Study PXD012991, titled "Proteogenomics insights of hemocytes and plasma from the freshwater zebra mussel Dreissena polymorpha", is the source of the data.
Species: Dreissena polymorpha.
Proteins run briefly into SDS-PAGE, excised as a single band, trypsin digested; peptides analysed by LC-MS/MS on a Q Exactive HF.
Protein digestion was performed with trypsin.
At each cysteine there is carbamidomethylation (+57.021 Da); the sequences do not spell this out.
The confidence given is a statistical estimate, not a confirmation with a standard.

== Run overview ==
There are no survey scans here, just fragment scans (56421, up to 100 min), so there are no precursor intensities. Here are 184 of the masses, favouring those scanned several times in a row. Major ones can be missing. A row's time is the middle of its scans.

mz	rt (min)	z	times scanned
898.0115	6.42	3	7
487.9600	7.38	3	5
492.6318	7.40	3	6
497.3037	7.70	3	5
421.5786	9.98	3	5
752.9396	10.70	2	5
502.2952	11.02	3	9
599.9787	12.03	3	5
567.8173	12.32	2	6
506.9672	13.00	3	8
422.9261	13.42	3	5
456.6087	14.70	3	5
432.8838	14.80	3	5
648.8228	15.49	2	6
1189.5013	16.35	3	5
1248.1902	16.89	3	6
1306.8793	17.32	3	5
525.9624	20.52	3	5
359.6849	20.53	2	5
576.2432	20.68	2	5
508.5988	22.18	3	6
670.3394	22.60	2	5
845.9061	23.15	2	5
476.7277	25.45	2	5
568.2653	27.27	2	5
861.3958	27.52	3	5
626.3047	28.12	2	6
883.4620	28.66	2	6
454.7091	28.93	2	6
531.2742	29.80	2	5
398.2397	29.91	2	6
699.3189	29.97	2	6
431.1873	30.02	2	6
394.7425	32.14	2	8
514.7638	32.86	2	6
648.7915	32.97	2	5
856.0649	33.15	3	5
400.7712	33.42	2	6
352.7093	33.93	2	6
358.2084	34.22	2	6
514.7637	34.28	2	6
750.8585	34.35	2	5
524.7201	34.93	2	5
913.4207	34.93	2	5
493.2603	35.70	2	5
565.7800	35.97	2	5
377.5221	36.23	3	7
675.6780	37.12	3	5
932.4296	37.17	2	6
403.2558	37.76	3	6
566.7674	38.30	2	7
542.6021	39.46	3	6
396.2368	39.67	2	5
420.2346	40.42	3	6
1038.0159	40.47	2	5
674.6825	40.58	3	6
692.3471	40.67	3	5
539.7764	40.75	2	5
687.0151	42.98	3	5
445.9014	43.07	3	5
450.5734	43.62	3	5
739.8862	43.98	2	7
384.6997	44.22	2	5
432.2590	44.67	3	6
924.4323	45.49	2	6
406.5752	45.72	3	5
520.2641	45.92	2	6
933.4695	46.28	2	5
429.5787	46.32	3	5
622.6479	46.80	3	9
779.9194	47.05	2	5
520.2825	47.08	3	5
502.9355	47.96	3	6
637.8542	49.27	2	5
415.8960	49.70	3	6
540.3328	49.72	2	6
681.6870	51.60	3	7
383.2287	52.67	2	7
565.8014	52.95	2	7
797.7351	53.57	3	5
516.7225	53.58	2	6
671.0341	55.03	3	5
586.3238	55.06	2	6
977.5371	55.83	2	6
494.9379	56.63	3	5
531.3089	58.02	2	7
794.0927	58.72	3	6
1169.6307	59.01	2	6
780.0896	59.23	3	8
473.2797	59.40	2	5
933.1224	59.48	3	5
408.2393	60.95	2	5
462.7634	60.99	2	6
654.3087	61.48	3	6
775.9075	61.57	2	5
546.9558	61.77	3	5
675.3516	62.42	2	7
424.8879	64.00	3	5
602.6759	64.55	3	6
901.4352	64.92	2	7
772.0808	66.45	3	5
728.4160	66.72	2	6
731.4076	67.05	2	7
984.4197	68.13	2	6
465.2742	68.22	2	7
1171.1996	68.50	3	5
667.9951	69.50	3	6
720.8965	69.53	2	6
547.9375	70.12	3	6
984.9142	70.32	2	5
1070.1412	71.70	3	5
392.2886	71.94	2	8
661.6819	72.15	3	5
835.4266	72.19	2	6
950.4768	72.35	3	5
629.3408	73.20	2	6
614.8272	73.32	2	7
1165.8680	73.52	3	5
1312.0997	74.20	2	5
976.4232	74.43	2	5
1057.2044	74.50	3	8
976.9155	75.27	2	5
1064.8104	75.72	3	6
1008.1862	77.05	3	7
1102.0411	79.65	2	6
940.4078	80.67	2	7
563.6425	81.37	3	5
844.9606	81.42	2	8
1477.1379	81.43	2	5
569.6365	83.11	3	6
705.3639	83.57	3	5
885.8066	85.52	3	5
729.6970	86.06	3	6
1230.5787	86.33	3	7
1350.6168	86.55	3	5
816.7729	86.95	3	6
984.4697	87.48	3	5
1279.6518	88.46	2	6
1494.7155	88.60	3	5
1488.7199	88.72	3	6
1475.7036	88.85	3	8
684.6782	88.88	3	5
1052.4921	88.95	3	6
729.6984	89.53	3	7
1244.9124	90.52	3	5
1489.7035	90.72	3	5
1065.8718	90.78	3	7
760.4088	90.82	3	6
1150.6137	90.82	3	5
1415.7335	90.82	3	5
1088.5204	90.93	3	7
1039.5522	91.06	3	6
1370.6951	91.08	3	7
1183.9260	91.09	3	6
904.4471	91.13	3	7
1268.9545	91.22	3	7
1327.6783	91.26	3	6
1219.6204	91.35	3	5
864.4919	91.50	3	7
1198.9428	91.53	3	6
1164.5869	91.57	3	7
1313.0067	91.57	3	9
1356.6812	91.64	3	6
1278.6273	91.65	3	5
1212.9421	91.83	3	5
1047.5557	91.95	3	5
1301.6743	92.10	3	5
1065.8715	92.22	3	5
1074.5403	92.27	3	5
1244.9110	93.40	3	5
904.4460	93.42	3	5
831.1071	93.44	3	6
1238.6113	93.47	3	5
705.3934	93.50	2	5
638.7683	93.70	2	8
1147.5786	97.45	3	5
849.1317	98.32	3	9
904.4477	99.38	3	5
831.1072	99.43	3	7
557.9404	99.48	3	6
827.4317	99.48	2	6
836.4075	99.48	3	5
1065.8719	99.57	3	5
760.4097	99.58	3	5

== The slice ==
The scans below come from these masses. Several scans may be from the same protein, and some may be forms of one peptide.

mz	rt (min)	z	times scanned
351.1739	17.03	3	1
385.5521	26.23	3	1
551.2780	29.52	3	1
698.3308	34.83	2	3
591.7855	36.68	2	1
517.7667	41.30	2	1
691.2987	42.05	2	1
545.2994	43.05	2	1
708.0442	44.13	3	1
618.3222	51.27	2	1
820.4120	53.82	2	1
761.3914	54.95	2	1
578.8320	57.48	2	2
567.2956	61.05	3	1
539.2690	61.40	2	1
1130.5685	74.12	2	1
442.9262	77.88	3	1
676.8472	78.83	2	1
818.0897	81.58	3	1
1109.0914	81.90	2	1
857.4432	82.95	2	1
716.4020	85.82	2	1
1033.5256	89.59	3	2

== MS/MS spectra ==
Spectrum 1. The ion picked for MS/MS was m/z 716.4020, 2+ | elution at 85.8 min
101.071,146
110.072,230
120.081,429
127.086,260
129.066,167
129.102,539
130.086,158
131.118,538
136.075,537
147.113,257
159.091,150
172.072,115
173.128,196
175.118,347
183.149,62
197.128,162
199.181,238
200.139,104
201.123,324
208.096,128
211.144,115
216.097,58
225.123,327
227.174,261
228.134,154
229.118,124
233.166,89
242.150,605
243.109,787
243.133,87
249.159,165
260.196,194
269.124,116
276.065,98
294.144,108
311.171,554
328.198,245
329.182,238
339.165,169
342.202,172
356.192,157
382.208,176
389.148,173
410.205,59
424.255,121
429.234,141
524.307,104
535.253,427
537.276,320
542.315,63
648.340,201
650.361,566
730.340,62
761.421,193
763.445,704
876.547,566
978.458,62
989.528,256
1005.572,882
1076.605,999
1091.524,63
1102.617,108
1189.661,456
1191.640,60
Labelled peaks: 175.118 is y1; 537.276 is y4; 650.361 is y5; 763.445 is y6; 1005.572 is y8; 1076.605 is y9; 129.066 is b2; 243.109 is b3; 356.192 is b4; 339.165 is b4-NH3; 410.205 is b5-NH3; 101.071 is a2; 328.198 is a4; 120.081 is imm F
Sequences that fit:
#1 AGNLAELLINFTR (almost certain)
Looks chimeric with: LQSLIDLICDIK, 2+, precursor 715.90. Ions: 147.113 is y1; 242.150 is b2; 260.196 is y2; 329.182 is b3; 535.253 is y4; 648.340 is y5; 761.421 is y6; 989.528 is y8; 1102.617 is y9

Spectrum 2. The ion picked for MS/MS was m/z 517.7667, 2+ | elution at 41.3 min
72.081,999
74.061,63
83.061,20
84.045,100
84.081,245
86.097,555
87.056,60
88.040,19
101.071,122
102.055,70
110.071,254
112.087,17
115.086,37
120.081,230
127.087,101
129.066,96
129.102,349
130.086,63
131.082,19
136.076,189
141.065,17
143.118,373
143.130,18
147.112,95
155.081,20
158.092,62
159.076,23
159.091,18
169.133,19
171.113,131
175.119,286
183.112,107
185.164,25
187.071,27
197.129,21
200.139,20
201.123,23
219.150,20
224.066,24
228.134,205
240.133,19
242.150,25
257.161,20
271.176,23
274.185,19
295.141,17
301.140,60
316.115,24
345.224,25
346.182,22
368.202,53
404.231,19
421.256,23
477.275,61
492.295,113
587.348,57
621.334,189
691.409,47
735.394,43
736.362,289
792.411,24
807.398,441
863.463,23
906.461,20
Labelled peaks: 175.119 is y1; 274.185 is y2; 421.256 is y3; 492.295 is y4; 621.334 is y5; 736.362 is y6; 807.398 is y7; 906.461 is y8; 129.066 is b2; 228.134 is b3; 158.092 is y1-NH3; 257.161 is y2-NH3; 404.231 is y3-NH3; 101.071 is a2; 200.139 is a3; 143.118 is internal-AV-CO; 159.076 is internal-AD-CO; 171.113 is internal-AV; 187.071 is internal-AD; 242.150 is internal-AVA; 316.115 is internal-ADE; 72.081 is imm V; 84.045 is imm E-H2O; 88.040 is imm D; 102.055 is imm E; 112.087 is imm R-NH3; 120.081 is imm F
Sequences that fit:
#1 GAVADEAFVR (almost certain)

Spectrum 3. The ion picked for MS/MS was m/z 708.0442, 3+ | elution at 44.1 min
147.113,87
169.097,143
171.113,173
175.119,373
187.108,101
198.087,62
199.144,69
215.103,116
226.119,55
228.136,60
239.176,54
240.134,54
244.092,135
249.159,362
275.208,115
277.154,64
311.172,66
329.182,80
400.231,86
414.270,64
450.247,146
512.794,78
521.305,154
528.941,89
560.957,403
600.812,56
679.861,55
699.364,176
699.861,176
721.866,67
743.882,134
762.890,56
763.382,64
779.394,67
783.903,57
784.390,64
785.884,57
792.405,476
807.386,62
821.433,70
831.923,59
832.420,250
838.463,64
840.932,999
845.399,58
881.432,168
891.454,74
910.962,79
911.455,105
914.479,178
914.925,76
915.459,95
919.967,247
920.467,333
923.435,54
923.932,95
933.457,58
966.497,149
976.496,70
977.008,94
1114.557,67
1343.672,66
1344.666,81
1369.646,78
Labelled peaks: 175.119 is y1; 400.231 is y4; 838.463 is y8; 600.812 is y11++; 743.882 is y14++; 792.405 is y15++; 840.932 is y16++; 891.454 is y17++; 919.967 is y18++; 171.113 is b2; 821.433 is y8-NH3; 831.923 is y16-H2O++; 832.420 is y16-NH3++; 910.962 is y18-H2O++; 911.455 is y18-NH3++; 521.305 is b6-H2O; 169.097 is internal-PA; 226.119 is internal-QP; 920.467 is y18++ isotope
Sequences that fit:
#1 GLLGTPPASQAYQPQGRPAGR (almost certain)

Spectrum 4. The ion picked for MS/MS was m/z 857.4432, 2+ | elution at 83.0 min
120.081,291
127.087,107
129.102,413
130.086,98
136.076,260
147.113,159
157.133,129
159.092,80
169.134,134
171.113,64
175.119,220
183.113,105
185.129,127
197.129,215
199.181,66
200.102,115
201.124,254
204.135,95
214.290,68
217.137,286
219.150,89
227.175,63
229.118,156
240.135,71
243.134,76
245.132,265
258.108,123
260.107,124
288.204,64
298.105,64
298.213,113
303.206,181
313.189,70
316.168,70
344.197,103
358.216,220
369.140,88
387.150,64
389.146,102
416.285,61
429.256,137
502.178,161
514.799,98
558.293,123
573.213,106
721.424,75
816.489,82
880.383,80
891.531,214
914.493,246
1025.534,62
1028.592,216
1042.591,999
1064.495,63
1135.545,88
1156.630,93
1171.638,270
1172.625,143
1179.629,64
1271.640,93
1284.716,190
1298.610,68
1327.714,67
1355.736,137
Labelled peaks: 147.113 is y1; 303.206 is y3; 416.285 is y4; 721.424 is y7; 891.531 is y9; 1028.592 is y10; 514.799 is y10++; 1327.714 is y13; 387.150 is b4; 502.178 is b5; 573.213 is b6; 880.383 is b9; 1064.495 is b11; 1135.545 is b12; 1298.610 is b13; 129.102 is y1-H2O; 130.086 is y1-NH3; 298.105 is b3-H2O; 369.140 is b4-H2O; 258.108 is internal-ADA; 313.189 is internal-GIAA; 136.076 is imm Y
Sequences that fit:
#1 [+42.0106]-ADSADAIHGIAAYLGVK (almost certain)

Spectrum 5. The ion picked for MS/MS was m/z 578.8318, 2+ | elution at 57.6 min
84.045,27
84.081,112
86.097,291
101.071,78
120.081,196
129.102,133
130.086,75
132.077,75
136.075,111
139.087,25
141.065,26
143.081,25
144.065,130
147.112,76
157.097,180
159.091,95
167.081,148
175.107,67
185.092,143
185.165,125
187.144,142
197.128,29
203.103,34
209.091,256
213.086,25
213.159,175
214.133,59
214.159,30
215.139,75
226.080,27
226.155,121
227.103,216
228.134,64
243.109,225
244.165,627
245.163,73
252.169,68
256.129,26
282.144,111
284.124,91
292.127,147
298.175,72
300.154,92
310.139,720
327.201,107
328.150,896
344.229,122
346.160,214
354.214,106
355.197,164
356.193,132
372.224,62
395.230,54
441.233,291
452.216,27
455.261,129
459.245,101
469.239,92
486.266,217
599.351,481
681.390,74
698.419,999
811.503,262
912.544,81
Labelled peaks: 147.112 is y1; 244.165 is y2; 372.224 is y3; 486.266 is b4; 129.102 is y1-H2O; 130.086 is y1-NH3; 226.155 is y2-H2O; 354.214 is y3-H2O; 355.197 is y3-NH3; 84.045 is imm Q-NH3; 84.081 is imm K-NH3; 86.097 is imm L/I; 101.071 is imm Q; 159.091 is imm W
Sequences that fit:
#1 MLQIWLQPK (highly likely)

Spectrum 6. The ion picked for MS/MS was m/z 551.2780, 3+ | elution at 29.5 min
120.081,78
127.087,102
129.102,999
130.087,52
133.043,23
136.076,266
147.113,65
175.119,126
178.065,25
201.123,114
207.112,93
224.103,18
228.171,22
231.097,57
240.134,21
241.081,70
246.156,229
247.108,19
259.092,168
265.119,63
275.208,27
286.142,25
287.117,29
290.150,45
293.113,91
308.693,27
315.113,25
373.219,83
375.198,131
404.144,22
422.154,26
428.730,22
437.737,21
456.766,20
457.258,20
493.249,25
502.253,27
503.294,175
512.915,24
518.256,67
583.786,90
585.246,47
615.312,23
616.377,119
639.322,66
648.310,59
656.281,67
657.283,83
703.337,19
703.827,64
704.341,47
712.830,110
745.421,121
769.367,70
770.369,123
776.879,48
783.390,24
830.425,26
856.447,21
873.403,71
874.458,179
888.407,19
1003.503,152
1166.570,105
Labelled peaks: 175.119 is y1; 246.156 is y2; 375.198 is y3; 503.294 is y4; 616.377 is y5; 308.693 is y5++; 745.421 is y6; 874.458 is y7; 437.737 is y7++; 1003.503 is y8; 502.253 is y8++; 1166.570 is y9; 583.786 is y9++; 648.310 is y10++; 712.830 is y11++; 776.879 is y12++; 518.256 is y12+++; 228.171 is b2; 639.322 is b10++; 856.447 is y7-H2O; 428.730 is y7-H2O++; 493.249 is y8-H2O++; 231.097 is internal-EE-CO; 241.081 is internal-EE-H2O; 259.092 is internal-EE; 265.119 is internal-EY-CO; 293.113 is internal-EY; 404.144 is internal-EEY-H2O; 422.154 is internal-EEY; 136.076 is imm Y
Sequences that fit:
#1 VKEEYEEELKEAR (almost certain)

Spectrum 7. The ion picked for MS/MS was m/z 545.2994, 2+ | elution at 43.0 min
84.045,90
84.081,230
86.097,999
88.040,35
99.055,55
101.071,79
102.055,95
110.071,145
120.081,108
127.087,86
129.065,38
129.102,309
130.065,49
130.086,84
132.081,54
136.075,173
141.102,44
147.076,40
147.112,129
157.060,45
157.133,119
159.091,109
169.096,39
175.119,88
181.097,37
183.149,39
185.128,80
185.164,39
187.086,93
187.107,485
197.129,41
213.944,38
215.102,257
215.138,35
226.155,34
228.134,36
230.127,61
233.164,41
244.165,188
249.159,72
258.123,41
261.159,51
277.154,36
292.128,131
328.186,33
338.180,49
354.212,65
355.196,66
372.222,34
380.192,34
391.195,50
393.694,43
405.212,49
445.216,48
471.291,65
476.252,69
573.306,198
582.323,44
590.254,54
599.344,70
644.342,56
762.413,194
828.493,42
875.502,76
Labelled peaks: 147.112 is y1; 244.165 is y2; 372.222 is y3; 471.291 is y4; 599.344 is y5; 762.413 is y6; 875.502 is y7; 215.102 is b2; 328.186 is b3; 129.102 is y1-H2O; 130.086 is y1-NH3; 226.155 is y2-H2O; 354.212 is y3-H2O; 355.196 is y3-NH3; 582.323 is y5-NH3; 88.040 is a1; 187.107 is a2; 228.134 is internal-QV; 249.159 is internal-IY-CO; 277.154 is internal-IY; 292.128 is internal-YQ; 391.195 is internal-YQV; 405.212 is internal-IYQ; 84.045 is imm Q-NH3; 84.081 is imm K-NH3; 86.097 is imm L/I; 101.071 is imm Q; 136.075 is imm Y
Sequences that fit:
#1 DVIYQVQPK (almost certain)

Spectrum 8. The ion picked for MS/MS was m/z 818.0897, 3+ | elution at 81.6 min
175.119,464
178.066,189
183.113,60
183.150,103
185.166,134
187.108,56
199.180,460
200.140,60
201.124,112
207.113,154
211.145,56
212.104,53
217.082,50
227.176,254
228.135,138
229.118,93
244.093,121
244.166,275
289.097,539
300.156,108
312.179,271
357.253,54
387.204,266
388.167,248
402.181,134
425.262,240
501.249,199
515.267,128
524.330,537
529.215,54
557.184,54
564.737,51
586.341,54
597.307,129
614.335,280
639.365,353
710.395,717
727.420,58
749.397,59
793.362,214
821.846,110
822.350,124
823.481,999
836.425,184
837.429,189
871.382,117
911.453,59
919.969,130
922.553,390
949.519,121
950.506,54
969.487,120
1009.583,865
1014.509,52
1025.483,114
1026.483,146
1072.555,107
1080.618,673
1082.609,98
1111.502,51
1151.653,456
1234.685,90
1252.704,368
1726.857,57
Labelled peaks: 175.119 is y1; 312.179 is y2; 425.262 is y3; 524.330 is y4; 639.365 is y5; 710.395 is y6; 823.481 is y7; 922.553 is y8; 1009.583 is y9; 1080.618 is y10; 1151.653 is y11; 1252.704 is y12; 919.969 is y17++; 227.176 is b2; 387.204 is b3; 515.267 is b4; 614.335 is b5; 727.420 is b6; 1234.685 is y12-H2O; 911.453 is y17-NH3++; 597.307 is b5-NH3; 199.180 is a2; 586.341 is a5; 187.108 is internal-SV; 200.140 is internal-QV-CO; 201.124 is internal-LD-CO; 228.135 is internal-QV; 229.118 is internal-LD; 244.093 is internal-NE; 289.097 is internal-CQ; 300.156 is internal-LAD; 388.167 is internal-CQV; 402.181 is internal-LCQ; 501.249 is internal-LCQV
Sequences that fit:
#1 LLCQVLDDNETAASVLADVIHR (almost certain)

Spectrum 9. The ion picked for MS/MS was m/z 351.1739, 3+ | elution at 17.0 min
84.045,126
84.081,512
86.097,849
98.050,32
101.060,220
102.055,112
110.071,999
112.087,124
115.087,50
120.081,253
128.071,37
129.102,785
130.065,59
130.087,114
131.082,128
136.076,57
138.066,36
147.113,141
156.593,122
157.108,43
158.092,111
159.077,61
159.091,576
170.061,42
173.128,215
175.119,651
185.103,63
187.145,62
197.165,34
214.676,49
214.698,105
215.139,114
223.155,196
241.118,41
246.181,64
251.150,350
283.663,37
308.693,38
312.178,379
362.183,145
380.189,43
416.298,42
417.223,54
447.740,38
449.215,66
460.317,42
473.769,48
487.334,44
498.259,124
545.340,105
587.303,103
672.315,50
Labelled peaks: 175.119 is y1; 312.178 is y2; 156.593 is y2++; 498.259 is y3; 672.315 is y5; 251.150 is b2; 380.189 is b3; 157.108 is y1-H2O; 158.092 is y1-NH3; 241.118 is y3-NH3++; 362.183 is b3-H2O; 449.215 is b4-H2O; 223.155 is a2; 84.045 is imm E-H2O; 86.097 is imm L/I; 102.055 is imm E; 110.071 is imm H; 112.087 is imm R-NH3; 159.091 is imm W
Sequences that fit:
#1 HLESSWHR (almost certain)

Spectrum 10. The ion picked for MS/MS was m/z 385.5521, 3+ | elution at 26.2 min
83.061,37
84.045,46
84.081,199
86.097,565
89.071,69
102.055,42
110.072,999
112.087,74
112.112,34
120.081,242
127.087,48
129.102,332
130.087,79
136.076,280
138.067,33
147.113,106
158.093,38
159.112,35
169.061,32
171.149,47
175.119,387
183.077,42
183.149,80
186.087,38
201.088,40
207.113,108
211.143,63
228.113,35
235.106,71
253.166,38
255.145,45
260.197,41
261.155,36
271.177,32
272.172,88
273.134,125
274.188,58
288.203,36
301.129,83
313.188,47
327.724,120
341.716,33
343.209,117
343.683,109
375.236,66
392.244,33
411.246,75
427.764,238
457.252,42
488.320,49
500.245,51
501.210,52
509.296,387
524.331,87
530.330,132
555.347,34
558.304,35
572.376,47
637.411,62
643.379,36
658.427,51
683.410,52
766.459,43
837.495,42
Labelled peaks: 175.119 is y1; 272.172 is y2; 327.724 is y5++; 392.244 is y6++; 427.764 is y7++; 509.296 is y8++; 301.129 is b2; 501.210 is b4; 158.093 is y1-NH3; 255.145 is y2-NH3; 411.246 is y3-NH3; 524.331 is y4-NH3; 637.411 is y5-NH3; 766.459 is y6-NH3; 837.495 is y7-NH3; 273.134 is a2; 183.077 is internal-AE-H2O; 201.088 is internal-AE; 207.113 is internal-YA-CO; 235.106 is internal-YA; 84.045 is imm E-H2O; 86.097 is imm L/I; 102.055 is imm E; 110.072 is imm H; 112.087 is imm R-NH3; 136.076 is imm Y
Sequences that fit:
#1 HYAELIRPR (almost certain)

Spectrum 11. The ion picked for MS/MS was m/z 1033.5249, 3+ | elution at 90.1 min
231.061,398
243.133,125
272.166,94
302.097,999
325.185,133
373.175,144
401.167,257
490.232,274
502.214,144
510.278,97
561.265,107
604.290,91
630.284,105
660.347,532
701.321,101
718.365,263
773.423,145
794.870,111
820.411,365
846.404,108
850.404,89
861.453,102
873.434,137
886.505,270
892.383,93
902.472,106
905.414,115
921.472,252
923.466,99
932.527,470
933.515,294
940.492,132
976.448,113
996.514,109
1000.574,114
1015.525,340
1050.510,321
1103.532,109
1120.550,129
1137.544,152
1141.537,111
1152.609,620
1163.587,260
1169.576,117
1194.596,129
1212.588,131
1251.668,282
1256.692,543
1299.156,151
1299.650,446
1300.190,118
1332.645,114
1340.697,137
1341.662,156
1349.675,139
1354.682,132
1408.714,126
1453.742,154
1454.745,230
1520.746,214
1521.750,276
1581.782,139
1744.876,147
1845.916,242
Labelled peaks: 490.232 is y4; 660.347 is y6; 773.423 is y7; 886.505 is y8; 1152.609 is y10; 1251.668 is y11; 1453.742 is y13; 1744.876 is y15; 1845.916 is y16; 923.466 is y16++; 1137.544 is y19++; 1299.156 is y22++; 1349.675 is y23++; 231.061 is b2; 302.097 is b3; 401.167 is b4; 502.214 is b5; 1354.682 is b12; 718.365 is y13-H2O++; 1340.697 is y23-H2O++; 921.472 is b9-H2O; 1050.510 is b10-NH3; 243.133 is internal-EL; 1299.650 is y22++ isotope; 1454.745 is y13 isotope
Sequences that fit:
#1 DDAVTPILNQWTYQAMVHELLGISNNR (highly likely)

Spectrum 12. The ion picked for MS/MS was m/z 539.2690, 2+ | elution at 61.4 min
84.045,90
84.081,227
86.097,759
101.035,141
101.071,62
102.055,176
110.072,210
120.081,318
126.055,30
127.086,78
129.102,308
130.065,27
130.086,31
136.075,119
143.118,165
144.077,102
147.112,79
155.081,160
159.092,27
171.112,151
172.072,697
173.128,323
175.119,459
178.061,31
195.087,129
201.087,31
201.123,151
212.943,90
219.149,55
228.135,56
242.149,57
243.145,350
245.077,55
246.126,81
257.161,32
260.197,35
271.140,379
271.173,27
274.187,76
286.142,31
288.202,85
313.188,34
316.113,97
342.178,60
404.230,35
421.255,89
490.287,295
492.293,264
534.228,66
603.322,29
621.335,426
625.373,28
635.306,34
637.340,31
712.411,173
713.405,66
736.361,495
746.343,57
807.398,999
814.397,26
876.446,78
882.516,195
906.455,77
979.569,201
Relative to scan 2, the neutral mass is about 43.00 Da heavier. Shared peaks include scan 2's y1, y2, y3, y4, y5, y6 and y7. Shifted by that mass: that scan's b2 to 172.072, b3 to 271.140.
Labelled peaks: 175.119 is y1; 274.187 is y2; 421.255 is y3; 492.293 is y4; 621.335 is y5; 736.361 is y6; 807.398 is y7; 101.035 is b1; 172.072 is b2; 271.140 is b3; 342.178 is b4; 257.161 is y2-NH3; 404.230 is y3-NH3; 603.322 is y5-H2O; 144.077 is a2; 243.145 is a3; 143.118 is internal-AV-CO; 171.112 is internal-AV; 201.087 is internal-EA; 242.149 is internal-AVA; 245.077 is internal-DE; 316.113 is internal-ADE; 84.045 is imm E-H2O; 102.055 is imm E; 120.081 is imm F
Sequences that fit:
#1 [+43.0058]-GAVADEAFVR (highly likely)

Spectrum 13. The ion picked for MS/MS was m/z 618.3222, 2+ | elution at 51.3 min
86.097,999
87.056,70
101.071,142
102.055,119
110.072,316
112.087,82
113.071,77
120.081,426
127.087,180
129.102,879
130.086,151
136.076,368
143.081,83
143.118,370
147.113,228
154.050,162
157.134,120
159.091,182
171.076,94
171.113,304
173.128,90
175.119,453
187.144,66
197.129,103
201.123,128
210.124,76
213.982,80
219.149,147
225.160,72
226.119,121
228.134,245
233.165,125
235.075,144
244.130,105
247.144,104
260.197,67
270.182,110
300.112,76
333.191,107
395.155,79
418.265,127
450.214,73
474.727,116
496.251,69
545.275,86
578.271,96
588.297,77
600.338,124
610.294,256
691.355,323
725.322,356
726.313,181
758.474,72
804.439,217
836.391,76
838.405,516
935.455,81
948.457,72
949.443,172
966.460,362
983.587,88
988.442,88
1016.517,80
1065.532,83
Labelled peaks: 175.119 is y1; 333.191 is y3; 496.251 is y4; 610.294 is y5; 725.322 is y6; 838.405 is y7; 966.460 is y8; 1065.532 is y9; 171.113 is b2; 270.182 is b3; 948.457 is y8-H2O; 949.443 is y8-NH3; 474.727 is y8-H2O++; 143.118 is a2; 228.134 is internal-VQ; 86.097 is imm L/I; 87.056 is imm N; 101.071 is imm Q; 112.087 is imm R-NH3; 136.076 is imm Y
Sequences that fit:
#1 GLVQLDNYGTR (almost certain)

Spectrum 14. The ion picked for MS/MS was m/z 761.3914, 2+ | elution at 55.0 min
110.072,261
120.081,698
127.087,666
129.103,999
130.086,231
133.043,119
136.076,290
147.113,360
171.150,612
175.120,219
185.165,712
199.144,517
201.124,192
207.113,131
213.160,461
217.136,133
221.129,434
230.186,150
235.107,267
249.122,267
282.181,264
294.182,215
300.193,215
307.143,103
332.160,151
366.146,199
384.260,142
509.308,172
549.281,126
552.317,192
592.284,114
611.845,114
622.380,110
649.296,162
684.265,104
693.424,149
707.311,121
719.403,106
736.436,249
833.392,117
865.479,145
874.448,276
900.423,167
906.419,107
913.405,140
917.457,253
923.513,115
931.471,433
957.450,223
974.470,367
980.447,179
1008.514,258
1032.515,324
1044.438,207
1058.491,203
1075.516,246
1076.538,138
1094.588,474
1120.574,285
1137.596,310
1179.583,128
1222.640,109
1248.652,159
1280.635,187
Labelled peaks: 147.113 is y1; 592.284 is y4; 707.311 is y5; 917.457 is y7; 974.470 is y8; 1075.516 is y9; 199.144 is b2; 300.193 is b3; 129.103 is y1-H2O; 130.086 is y1-NH3; 900.423 is y7-NH3; 957.450 is y8-NH3; 1058.491 is y9-NH3; 282.181 is b3-H2O; 171.150 is a2; 120.081 is imm F; 133.043 is imm C(cam)
Sequences that fit:
#1 VVTFTGPLDNCK[+43.0058]K (highly likely)

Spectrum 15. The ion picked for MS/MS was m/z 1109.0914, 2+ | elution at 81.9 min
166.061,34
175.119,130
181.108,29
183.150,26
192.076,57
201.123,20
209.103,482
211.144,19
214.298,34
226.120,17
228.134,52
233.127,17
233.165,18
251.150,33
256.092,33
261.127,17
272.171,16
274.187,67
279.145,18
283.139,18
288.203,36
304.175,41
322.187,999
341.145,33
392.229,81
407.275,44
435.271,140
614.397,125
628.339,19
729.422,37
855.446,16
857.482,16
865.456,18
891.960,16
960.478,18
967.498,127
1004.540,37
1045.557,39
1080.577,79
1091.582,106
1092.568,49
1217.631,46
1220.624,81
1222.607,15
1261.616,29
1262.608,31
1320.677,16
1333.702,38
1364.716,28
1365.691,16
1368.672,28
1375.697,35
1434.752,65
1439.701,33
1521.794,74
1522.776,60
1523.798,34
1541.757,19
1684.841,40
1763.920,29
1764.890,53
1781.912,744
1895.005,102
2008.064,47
Labelled peaks: 175.119 is y1; 288.203 is y2; 614.397 is y5; 729.422 is y6; 857.482 is y7; 1004.540 is y8; 1091.582 is y9; 1220.624 is y10; 1333.702 is y11; 1434.752 is y12; 1521.794 is y13; 1684.841 is y14; 1781.912 is y15; 1895.005 is y16; 2008.064 is y17; 209.103 is b2; 322.187 is b3; 435.271 is b4; 1764.890 is y15-NH3; 304.175 is b3-H2O; 865.456 is b8-H2O; 181.108 is a2; 407.275 is a4; 183.150 is internal-LP-CO; 211.144 is internal-LP; 228.134 is internal-NL; 251.150 is internal-HL
Sequences that fit:
#1 AHLLPYSTLESFQDLVNLR at M+1 (almost certain)

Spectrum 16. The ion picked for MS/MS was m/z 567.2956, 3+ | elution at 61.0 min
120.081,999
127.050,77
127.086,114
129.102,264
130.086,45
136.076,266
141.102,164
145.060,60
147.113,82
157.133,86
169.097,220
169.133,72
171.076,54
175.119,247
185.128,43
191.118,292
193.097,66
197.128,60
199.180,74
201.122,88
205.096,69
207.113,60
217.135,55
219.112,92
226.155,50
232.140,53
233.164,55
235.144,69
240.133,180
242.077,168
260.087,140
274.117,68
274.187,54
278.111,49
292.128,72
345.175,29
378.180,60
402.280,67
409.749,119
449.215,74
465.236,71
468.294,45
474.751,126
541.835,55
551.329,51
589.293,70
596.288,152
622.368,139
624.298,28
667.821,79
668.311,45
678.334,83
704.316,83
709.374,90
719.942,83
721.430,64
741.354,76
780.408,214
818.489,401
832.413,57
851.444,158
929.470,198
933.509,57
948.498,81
Labelled peaks: 175.119 is y1; 551.329 is y4; 622.368 is y5; 721.430 is y6; 818.489 is y7; 409.749 is y7++; 933.509 is y8; 145.060 is b2; 260.087 is b3; 127.050 is b2-H2O; 242.077 is b3-H2O; 274.117 is internal-FGS-H2O; 292.128 is internal-FGS; 120.081 is imm F
Sequences that fit:
#1 GSDLFGSTDPVAFTKR at M+2 (highly likely)

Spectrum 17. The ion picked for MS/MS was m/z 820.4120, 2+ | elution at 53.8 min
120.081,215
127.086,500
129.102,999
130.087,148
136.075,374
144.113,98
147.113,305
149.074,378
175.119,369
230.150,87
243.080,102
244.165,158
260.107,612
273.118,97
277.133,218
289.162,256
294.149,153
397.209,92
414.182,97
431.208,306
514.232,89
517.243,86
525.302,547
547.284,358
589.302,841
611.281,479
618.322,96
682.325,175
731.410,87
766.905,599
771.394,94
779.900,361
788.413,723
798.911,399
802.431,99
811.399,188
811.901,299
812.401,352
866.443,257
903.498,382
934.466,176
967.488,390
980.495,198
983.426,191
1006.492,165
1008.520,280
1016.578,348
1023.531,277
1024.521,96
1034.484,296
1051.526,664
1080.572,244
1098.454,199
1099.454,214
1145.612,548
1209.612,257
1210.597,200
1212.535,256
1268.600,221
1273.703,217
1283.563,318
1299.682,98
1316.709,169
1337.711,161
Labelled peaks: 147.113 is y1; 294.149 is y2; 431.208 is y3; 1080.572 is b9; 1209.612 is b10; 129.102 is y1-H2O; 130.087 is y1-NH3; 230.150 is y2-CH4SO; 414.182 is y3-NH3; 788.413 is parent-CH4SO++; 811.399 is parent-H2O++; 811.901 is parent-NH3++; 812.401 is parent-NH3++ isotope
Sequences that fit:
#1 KKTELQQSHEHM[+15.9949]K (less likely)
#2 ILDDSRRTHNHM[+15.9949]K at M+1 (less likely)
More than one sequence is compatible with the scan.

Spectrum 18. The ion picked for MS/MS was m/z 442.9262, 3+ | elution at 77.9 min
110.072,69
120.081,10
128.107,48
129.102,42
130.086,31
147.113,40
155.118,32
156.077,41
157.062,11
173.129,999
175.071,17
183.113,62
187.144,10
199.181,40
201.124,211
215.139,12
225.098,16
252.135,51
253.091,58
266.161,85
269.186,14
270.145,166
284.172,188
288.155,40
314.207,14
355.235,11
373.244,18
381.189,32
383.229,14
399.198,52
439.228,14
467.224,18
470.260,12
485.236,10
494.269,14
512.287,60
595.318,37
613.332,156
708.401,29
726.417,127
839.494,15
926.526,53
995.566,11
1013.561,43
Labelled peaks: 147.113 is y1; 284.172 is y2; 399.198 is y3; 512.287 is y4; 613.332 is y5; 726.417 is y6; 839.494 is y7; 926.526 is y8; 1013.561 is y9; 201.124 is b2; 314.207 is b3; 129.102 is y1-H2O; 130.086 is y1-NH3; 266.161 is y2-H2O; 381.189 is y3-H2O; 494.269 is y4-H2O; 595.318 is y5-H2O; 708.401 is y6-H2O; 995.566 is y9-H2O; 183.113 is b2-H2O; 383.229 is b4-H2O; 470.260 is b5-H2O; 173.129 is a2; 157.062 is internal-SS-H2O; 175.071 is internal-SS; 187.144 is internal-LT-CO; 215.139 is internal-LT; 225.098 is internal-DH-CO; 253.091 is internal-DH; 270.145 is internal-LSS-H2O; 288.155 is internal-LSS; 467.224 is internal-TLDH; 110.072 is imm H
Sequences that fit:
#1 SLLSSLLTLDHK (almost certain)

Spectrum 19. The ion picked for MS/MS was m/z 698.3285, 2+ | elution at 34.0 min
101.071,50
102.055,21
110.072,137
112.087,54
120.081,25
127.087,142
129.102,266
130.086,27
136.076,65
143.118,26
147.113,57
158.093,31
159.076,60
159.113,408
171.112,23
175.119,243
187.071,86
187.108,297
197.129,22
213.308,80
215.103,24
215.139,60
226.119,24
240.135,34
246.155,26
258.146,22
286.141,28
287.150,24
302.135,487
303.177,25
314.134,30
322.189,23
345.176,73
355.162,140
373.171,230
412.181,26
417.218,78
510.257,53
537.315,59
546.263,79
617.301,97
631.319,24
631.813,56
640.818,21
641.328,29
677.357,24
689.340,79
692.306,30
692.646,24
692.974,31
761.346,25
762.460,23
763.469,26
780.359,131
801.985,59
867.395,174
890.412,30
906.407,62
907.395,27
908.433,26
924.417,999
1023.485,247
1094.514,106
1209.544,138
Labelled peaks: 175.119 is y1; 303.177 is y2; 417.218 is y3; 546.263 is y4; 617.301 is y5; 780.359 is y6; 867.395 is y7; 924.417 is y8; 1023.485 is y9; 1094.514 is y10; 1209.544 is y11; 187.108 is b2; 302.135 is b3; 373.171 is b4; 158.093 is y1-NH3; 906.407 is y8-H2O; 907.395 is y8-NH3; 355.162 is b4-H2O; 761.346 is b8-H2O; 159.113 is a2; 345.176 is a4; 143.118 is internal-AV-CO; 159.076 is internal-DA-CO; 171.112 is internal-AV; 187.071 is internal-DA; 215.103 is internal-VD; 286.141 is internal-VDA; 101.071 is imm Q; 102.055 is imm E; 112.087 is imm R-NH3; 136.076 is imm Y
Sequences that fit:
#1 SVDAVGSYAENQR (almost certain)

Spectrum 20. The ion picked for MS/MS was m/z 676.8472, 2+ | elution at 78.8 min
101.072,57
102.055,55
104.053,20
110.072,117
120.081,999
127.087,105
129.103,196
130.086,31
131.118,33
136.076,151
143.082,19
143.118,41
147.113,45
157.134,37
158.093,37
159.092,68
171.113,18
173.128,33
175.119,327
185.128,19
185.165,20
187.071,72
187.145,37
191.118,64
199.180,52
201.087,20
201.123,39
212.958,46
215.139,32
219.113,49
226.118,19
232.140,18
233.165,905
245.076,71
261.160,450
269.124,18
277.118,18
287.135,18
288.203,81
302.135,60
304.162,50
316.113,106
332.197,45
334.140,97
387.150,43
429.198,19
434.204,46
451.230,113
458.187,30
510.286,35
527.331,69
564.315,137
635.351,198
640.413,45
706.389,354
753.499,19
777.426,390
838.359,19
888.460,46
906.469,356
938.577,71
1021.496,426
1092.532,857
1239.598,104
Labelled peaks: 175.119 is y1; 304.162 is y2; 451.230 is y3; 564.315 is y4; 635.351 is y5; 706.389 is y6; 777.426 is y7; 906.469 is y8; 1021.496 is y9; 1092.532 is y10; 1239.598 is y11; 261.160 is b2; 332.197 is b3; 158.093 is y1-NH3; 287.135 is y2-NH3; 434.204 is y3-NH3; 888.460 is y8-H2O; 233.165 is a2; 143.082 is internal-AA; 157.134 is internal-AL-CO; 185.128 is internal-AL; 187.071 is internal-AD; 191.118 is internal-FA-CO; 201.087 is internal-EA; 219.113 is internal-FA; 245.076 is internal-DE; 277.118 is internal-FE; 316.113 is internal-ADE; 334.140 is internal-FAD; 387.150 is internal-ADEA; 102.055 is imm E; 120.081 is imm F
Sequences that fit:
#1 LFADEAAALFER (almost certain)

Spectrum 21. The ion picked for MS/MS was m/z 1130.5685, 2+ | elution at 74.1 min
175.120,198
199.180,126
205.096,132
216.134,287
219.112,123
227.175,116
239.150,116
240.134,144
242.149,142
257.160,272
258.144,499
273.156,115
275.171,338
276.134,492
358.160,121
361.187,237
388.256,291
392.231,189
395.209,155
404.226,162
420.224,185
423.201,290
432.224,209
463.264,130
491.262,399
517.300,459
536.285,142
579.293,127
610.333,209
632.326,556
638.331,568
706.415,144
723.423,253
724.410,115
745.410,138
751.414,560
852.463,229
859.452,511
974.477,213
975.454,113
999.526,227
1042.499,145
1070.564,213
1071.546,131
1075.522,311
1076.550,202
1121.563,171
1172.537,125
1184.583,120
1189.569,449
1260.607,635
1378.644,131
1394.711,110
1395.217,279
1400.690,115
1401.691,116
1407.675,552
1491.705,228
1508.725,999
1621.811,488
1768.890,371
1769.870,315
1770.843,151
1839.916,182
Labelled peaks: none made
Sequences that fit: no reliable match

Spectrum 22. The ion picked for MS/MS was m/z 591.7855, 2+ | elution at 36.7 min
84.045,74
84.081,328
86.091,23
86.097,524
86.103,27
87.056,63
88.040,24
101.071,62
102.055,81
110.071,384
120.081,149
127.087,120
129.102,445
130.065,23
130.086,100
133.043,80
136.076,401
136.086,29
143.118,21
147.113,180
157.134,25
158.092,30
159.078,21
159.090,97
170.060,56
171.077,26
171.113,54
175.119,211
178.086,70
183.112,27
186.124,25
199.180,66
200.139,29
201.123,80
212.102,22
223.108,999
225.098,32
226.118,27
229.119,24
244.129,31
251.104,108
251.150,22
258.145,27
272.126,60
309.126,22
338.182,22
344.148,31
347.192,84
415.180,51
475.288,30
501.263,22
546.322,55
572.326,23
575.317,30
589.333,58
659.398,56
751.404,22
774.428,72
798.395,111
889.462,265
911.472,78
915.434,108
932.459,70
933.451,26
Labelled peaks: none made
Sequences that fit: unassigned

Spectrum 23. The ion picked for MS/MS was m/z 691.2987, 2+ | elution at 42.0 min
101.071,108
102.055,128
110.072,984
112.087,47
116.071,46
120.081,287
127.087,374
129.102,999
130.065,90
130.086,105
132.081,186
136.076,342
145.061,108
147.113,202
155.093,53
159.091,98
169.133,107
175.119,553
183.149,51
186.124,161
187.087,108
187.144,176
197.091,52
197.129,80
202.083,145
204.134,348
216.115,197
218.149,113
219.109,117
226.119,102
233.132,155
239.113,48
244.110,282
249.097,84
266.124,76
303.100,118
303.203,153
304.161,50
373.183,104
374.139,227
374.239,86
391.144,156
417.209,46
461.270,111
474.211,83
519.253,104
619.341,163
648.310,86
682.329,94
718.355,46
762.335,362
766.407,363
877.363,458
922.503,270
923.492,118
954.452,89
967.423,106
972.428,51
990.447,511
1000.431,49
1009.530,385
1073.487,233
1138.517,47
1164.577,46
Labelled peaks: 175.119 is y1; 304.161 is y2; 519.253 is y4; 762.335 is y6; 877.363 is y7; 990.447 is y8; 244.110 is b2; 391.144 is b3; 1073.487 is y9-CH4SO; 216.115 is a2; 102.055 is imm E; 112.087 is imm R-NH3; 159.091 is imm W
Sequences that fit:
#1 GWM[+15.9949]LDNENTER at M+1 (almost certain)

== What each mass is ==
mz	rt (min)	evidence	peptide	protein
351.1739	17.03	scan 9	HLESSWHR	Matrin-type domain-containing protein (A0A9D4FKS7)
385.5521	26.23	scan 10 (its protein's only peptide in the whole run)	HYAELIRPR	Uncharacterized protein (A0A9D4HQ08) (rests on one peptide)
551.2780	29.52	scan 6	VKEEYEEELKEAR	IF rod domain-containing protein (A0A9D4FB47)
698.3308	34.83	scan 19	SVDAVGSYAENQR	Cleavage stimulation factor subunit 3 (A0A9D4HSQ7)
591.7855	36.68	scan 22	no label	-
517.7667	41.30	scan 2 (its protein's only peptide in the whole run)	GAVADEAFVR	Uncharacterized protein (A0A9D4HNW0) (rests on one peptide)
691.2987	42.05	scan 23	GWM[+15.9949]LDNENTER at M+1	Glycosyl hydrolase family 13 catalytic domain-containing protein (A0A9D4R7K3)
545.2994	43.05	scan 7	DVIYQVQPK	Glycosyl hydrolase family 13 catalytic domain-containing protein (A0A9D4R7K3)
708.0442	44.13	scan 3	GLLGTPPASQAYQPQGRPAGR	Matrin-type domain-containing protein (A0A9D4FKS7)
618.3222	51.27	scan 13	GLVQLDNYGTR	ABC transporter domain-containing protein (A0A9D4LMH2)
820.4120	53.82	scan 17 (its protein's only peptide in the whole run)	KKTELQQSHEHM[+15.9949]K (only a guess)	Nuclear mitotic apparatus protein 1 (A0A9D4K3R0), if the peptide is right (rests on one peptide)
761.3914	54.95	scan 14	VVTFTGPLDNCK[+43.0058]K	Uncharacterized protein (A0A9D4C997)
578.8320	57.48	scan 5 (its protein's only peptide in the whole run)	MLQIWLQPK	Uncharacterized protein (A0A9D3YHK9) (rests on one peptide)
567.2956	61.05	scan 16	GSDLFGSTDPVAFTKR at M+2	Vacuolar protein sorting-associated protein 45 (A0A9D4KJG1)
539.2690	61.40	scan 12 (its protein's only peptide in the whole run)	[+43.0058]-GAVADEAFVR	Uncharacterized protein (A0A9D4HNW0) (rests on one peptide)
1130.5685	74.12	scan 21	no label	-
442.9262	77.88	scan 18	SLLSSLLTLDHK	Uncharacterized protein (A0A9D4I588)
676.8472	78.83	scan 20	LFADEAAALFER	Cleavage stimulation factor subunit 3 (A0A9D4HSQ7)
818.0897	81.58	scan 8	LLCQVLDDNETAASVLADVIHR	Inositol polyphosphate 1-phosphatase (A0A9D4HHB7)
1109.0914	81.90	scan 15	AHLLPYSTLESFQDLVNLR at M+1	Glycosyl hydrolase family 13 catalytic domain-containing protein (A0A9D4R7K3)
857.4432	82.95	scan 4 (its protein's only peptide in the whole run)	[+42.0106]-ADSADAIHGIAAYLGVK	GST C-terminal domain-containing protein (A0A9D4M2T9) (rests on one peptide)
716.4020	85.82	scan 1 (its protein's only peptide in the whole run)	AGNLAELLINFTR	EF-hand domain-containing protein (A0A9D3YXX2) (rests on one peptide)
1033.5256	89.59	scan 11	DDAVTPILNQWTYQAMVHELLGISNNR	Vacuolar protein sorting-associated protein 45 (A0A9D4KJG1)

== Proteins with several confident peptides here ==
- Scans 3 and 9: 2 peptides of Matrin-type domain-containing protein (DPMN_152151, A0A9D4FKS7). These scans cover residues 55-75 and 890-897 of its 1188 residues.
- Scans 7, 15 and 23: 3 peptides of Glycosyl hydrolase family 13 catalytic domain-containing protein (DPMN_099351, A0A9D4R7K3). These scans cover residues 112-120, 416-426 and 519-537 of its 624 residues.
- Scans 11 and 16: 2 peptides of Vacuolar protein sorting-associated protein 45 (DPMN_114455, A0A9D4KJG1). These scans cover residues 207-233 and 422-437 of its 550 residues.
- Scans 19 and 20: 2 peptides of Cleavage stimulation factor subunit 3 (DPMN_055586, A0A9D4HSQ7). These scans cover residues 146-158 and 313-324 of its 707 residues.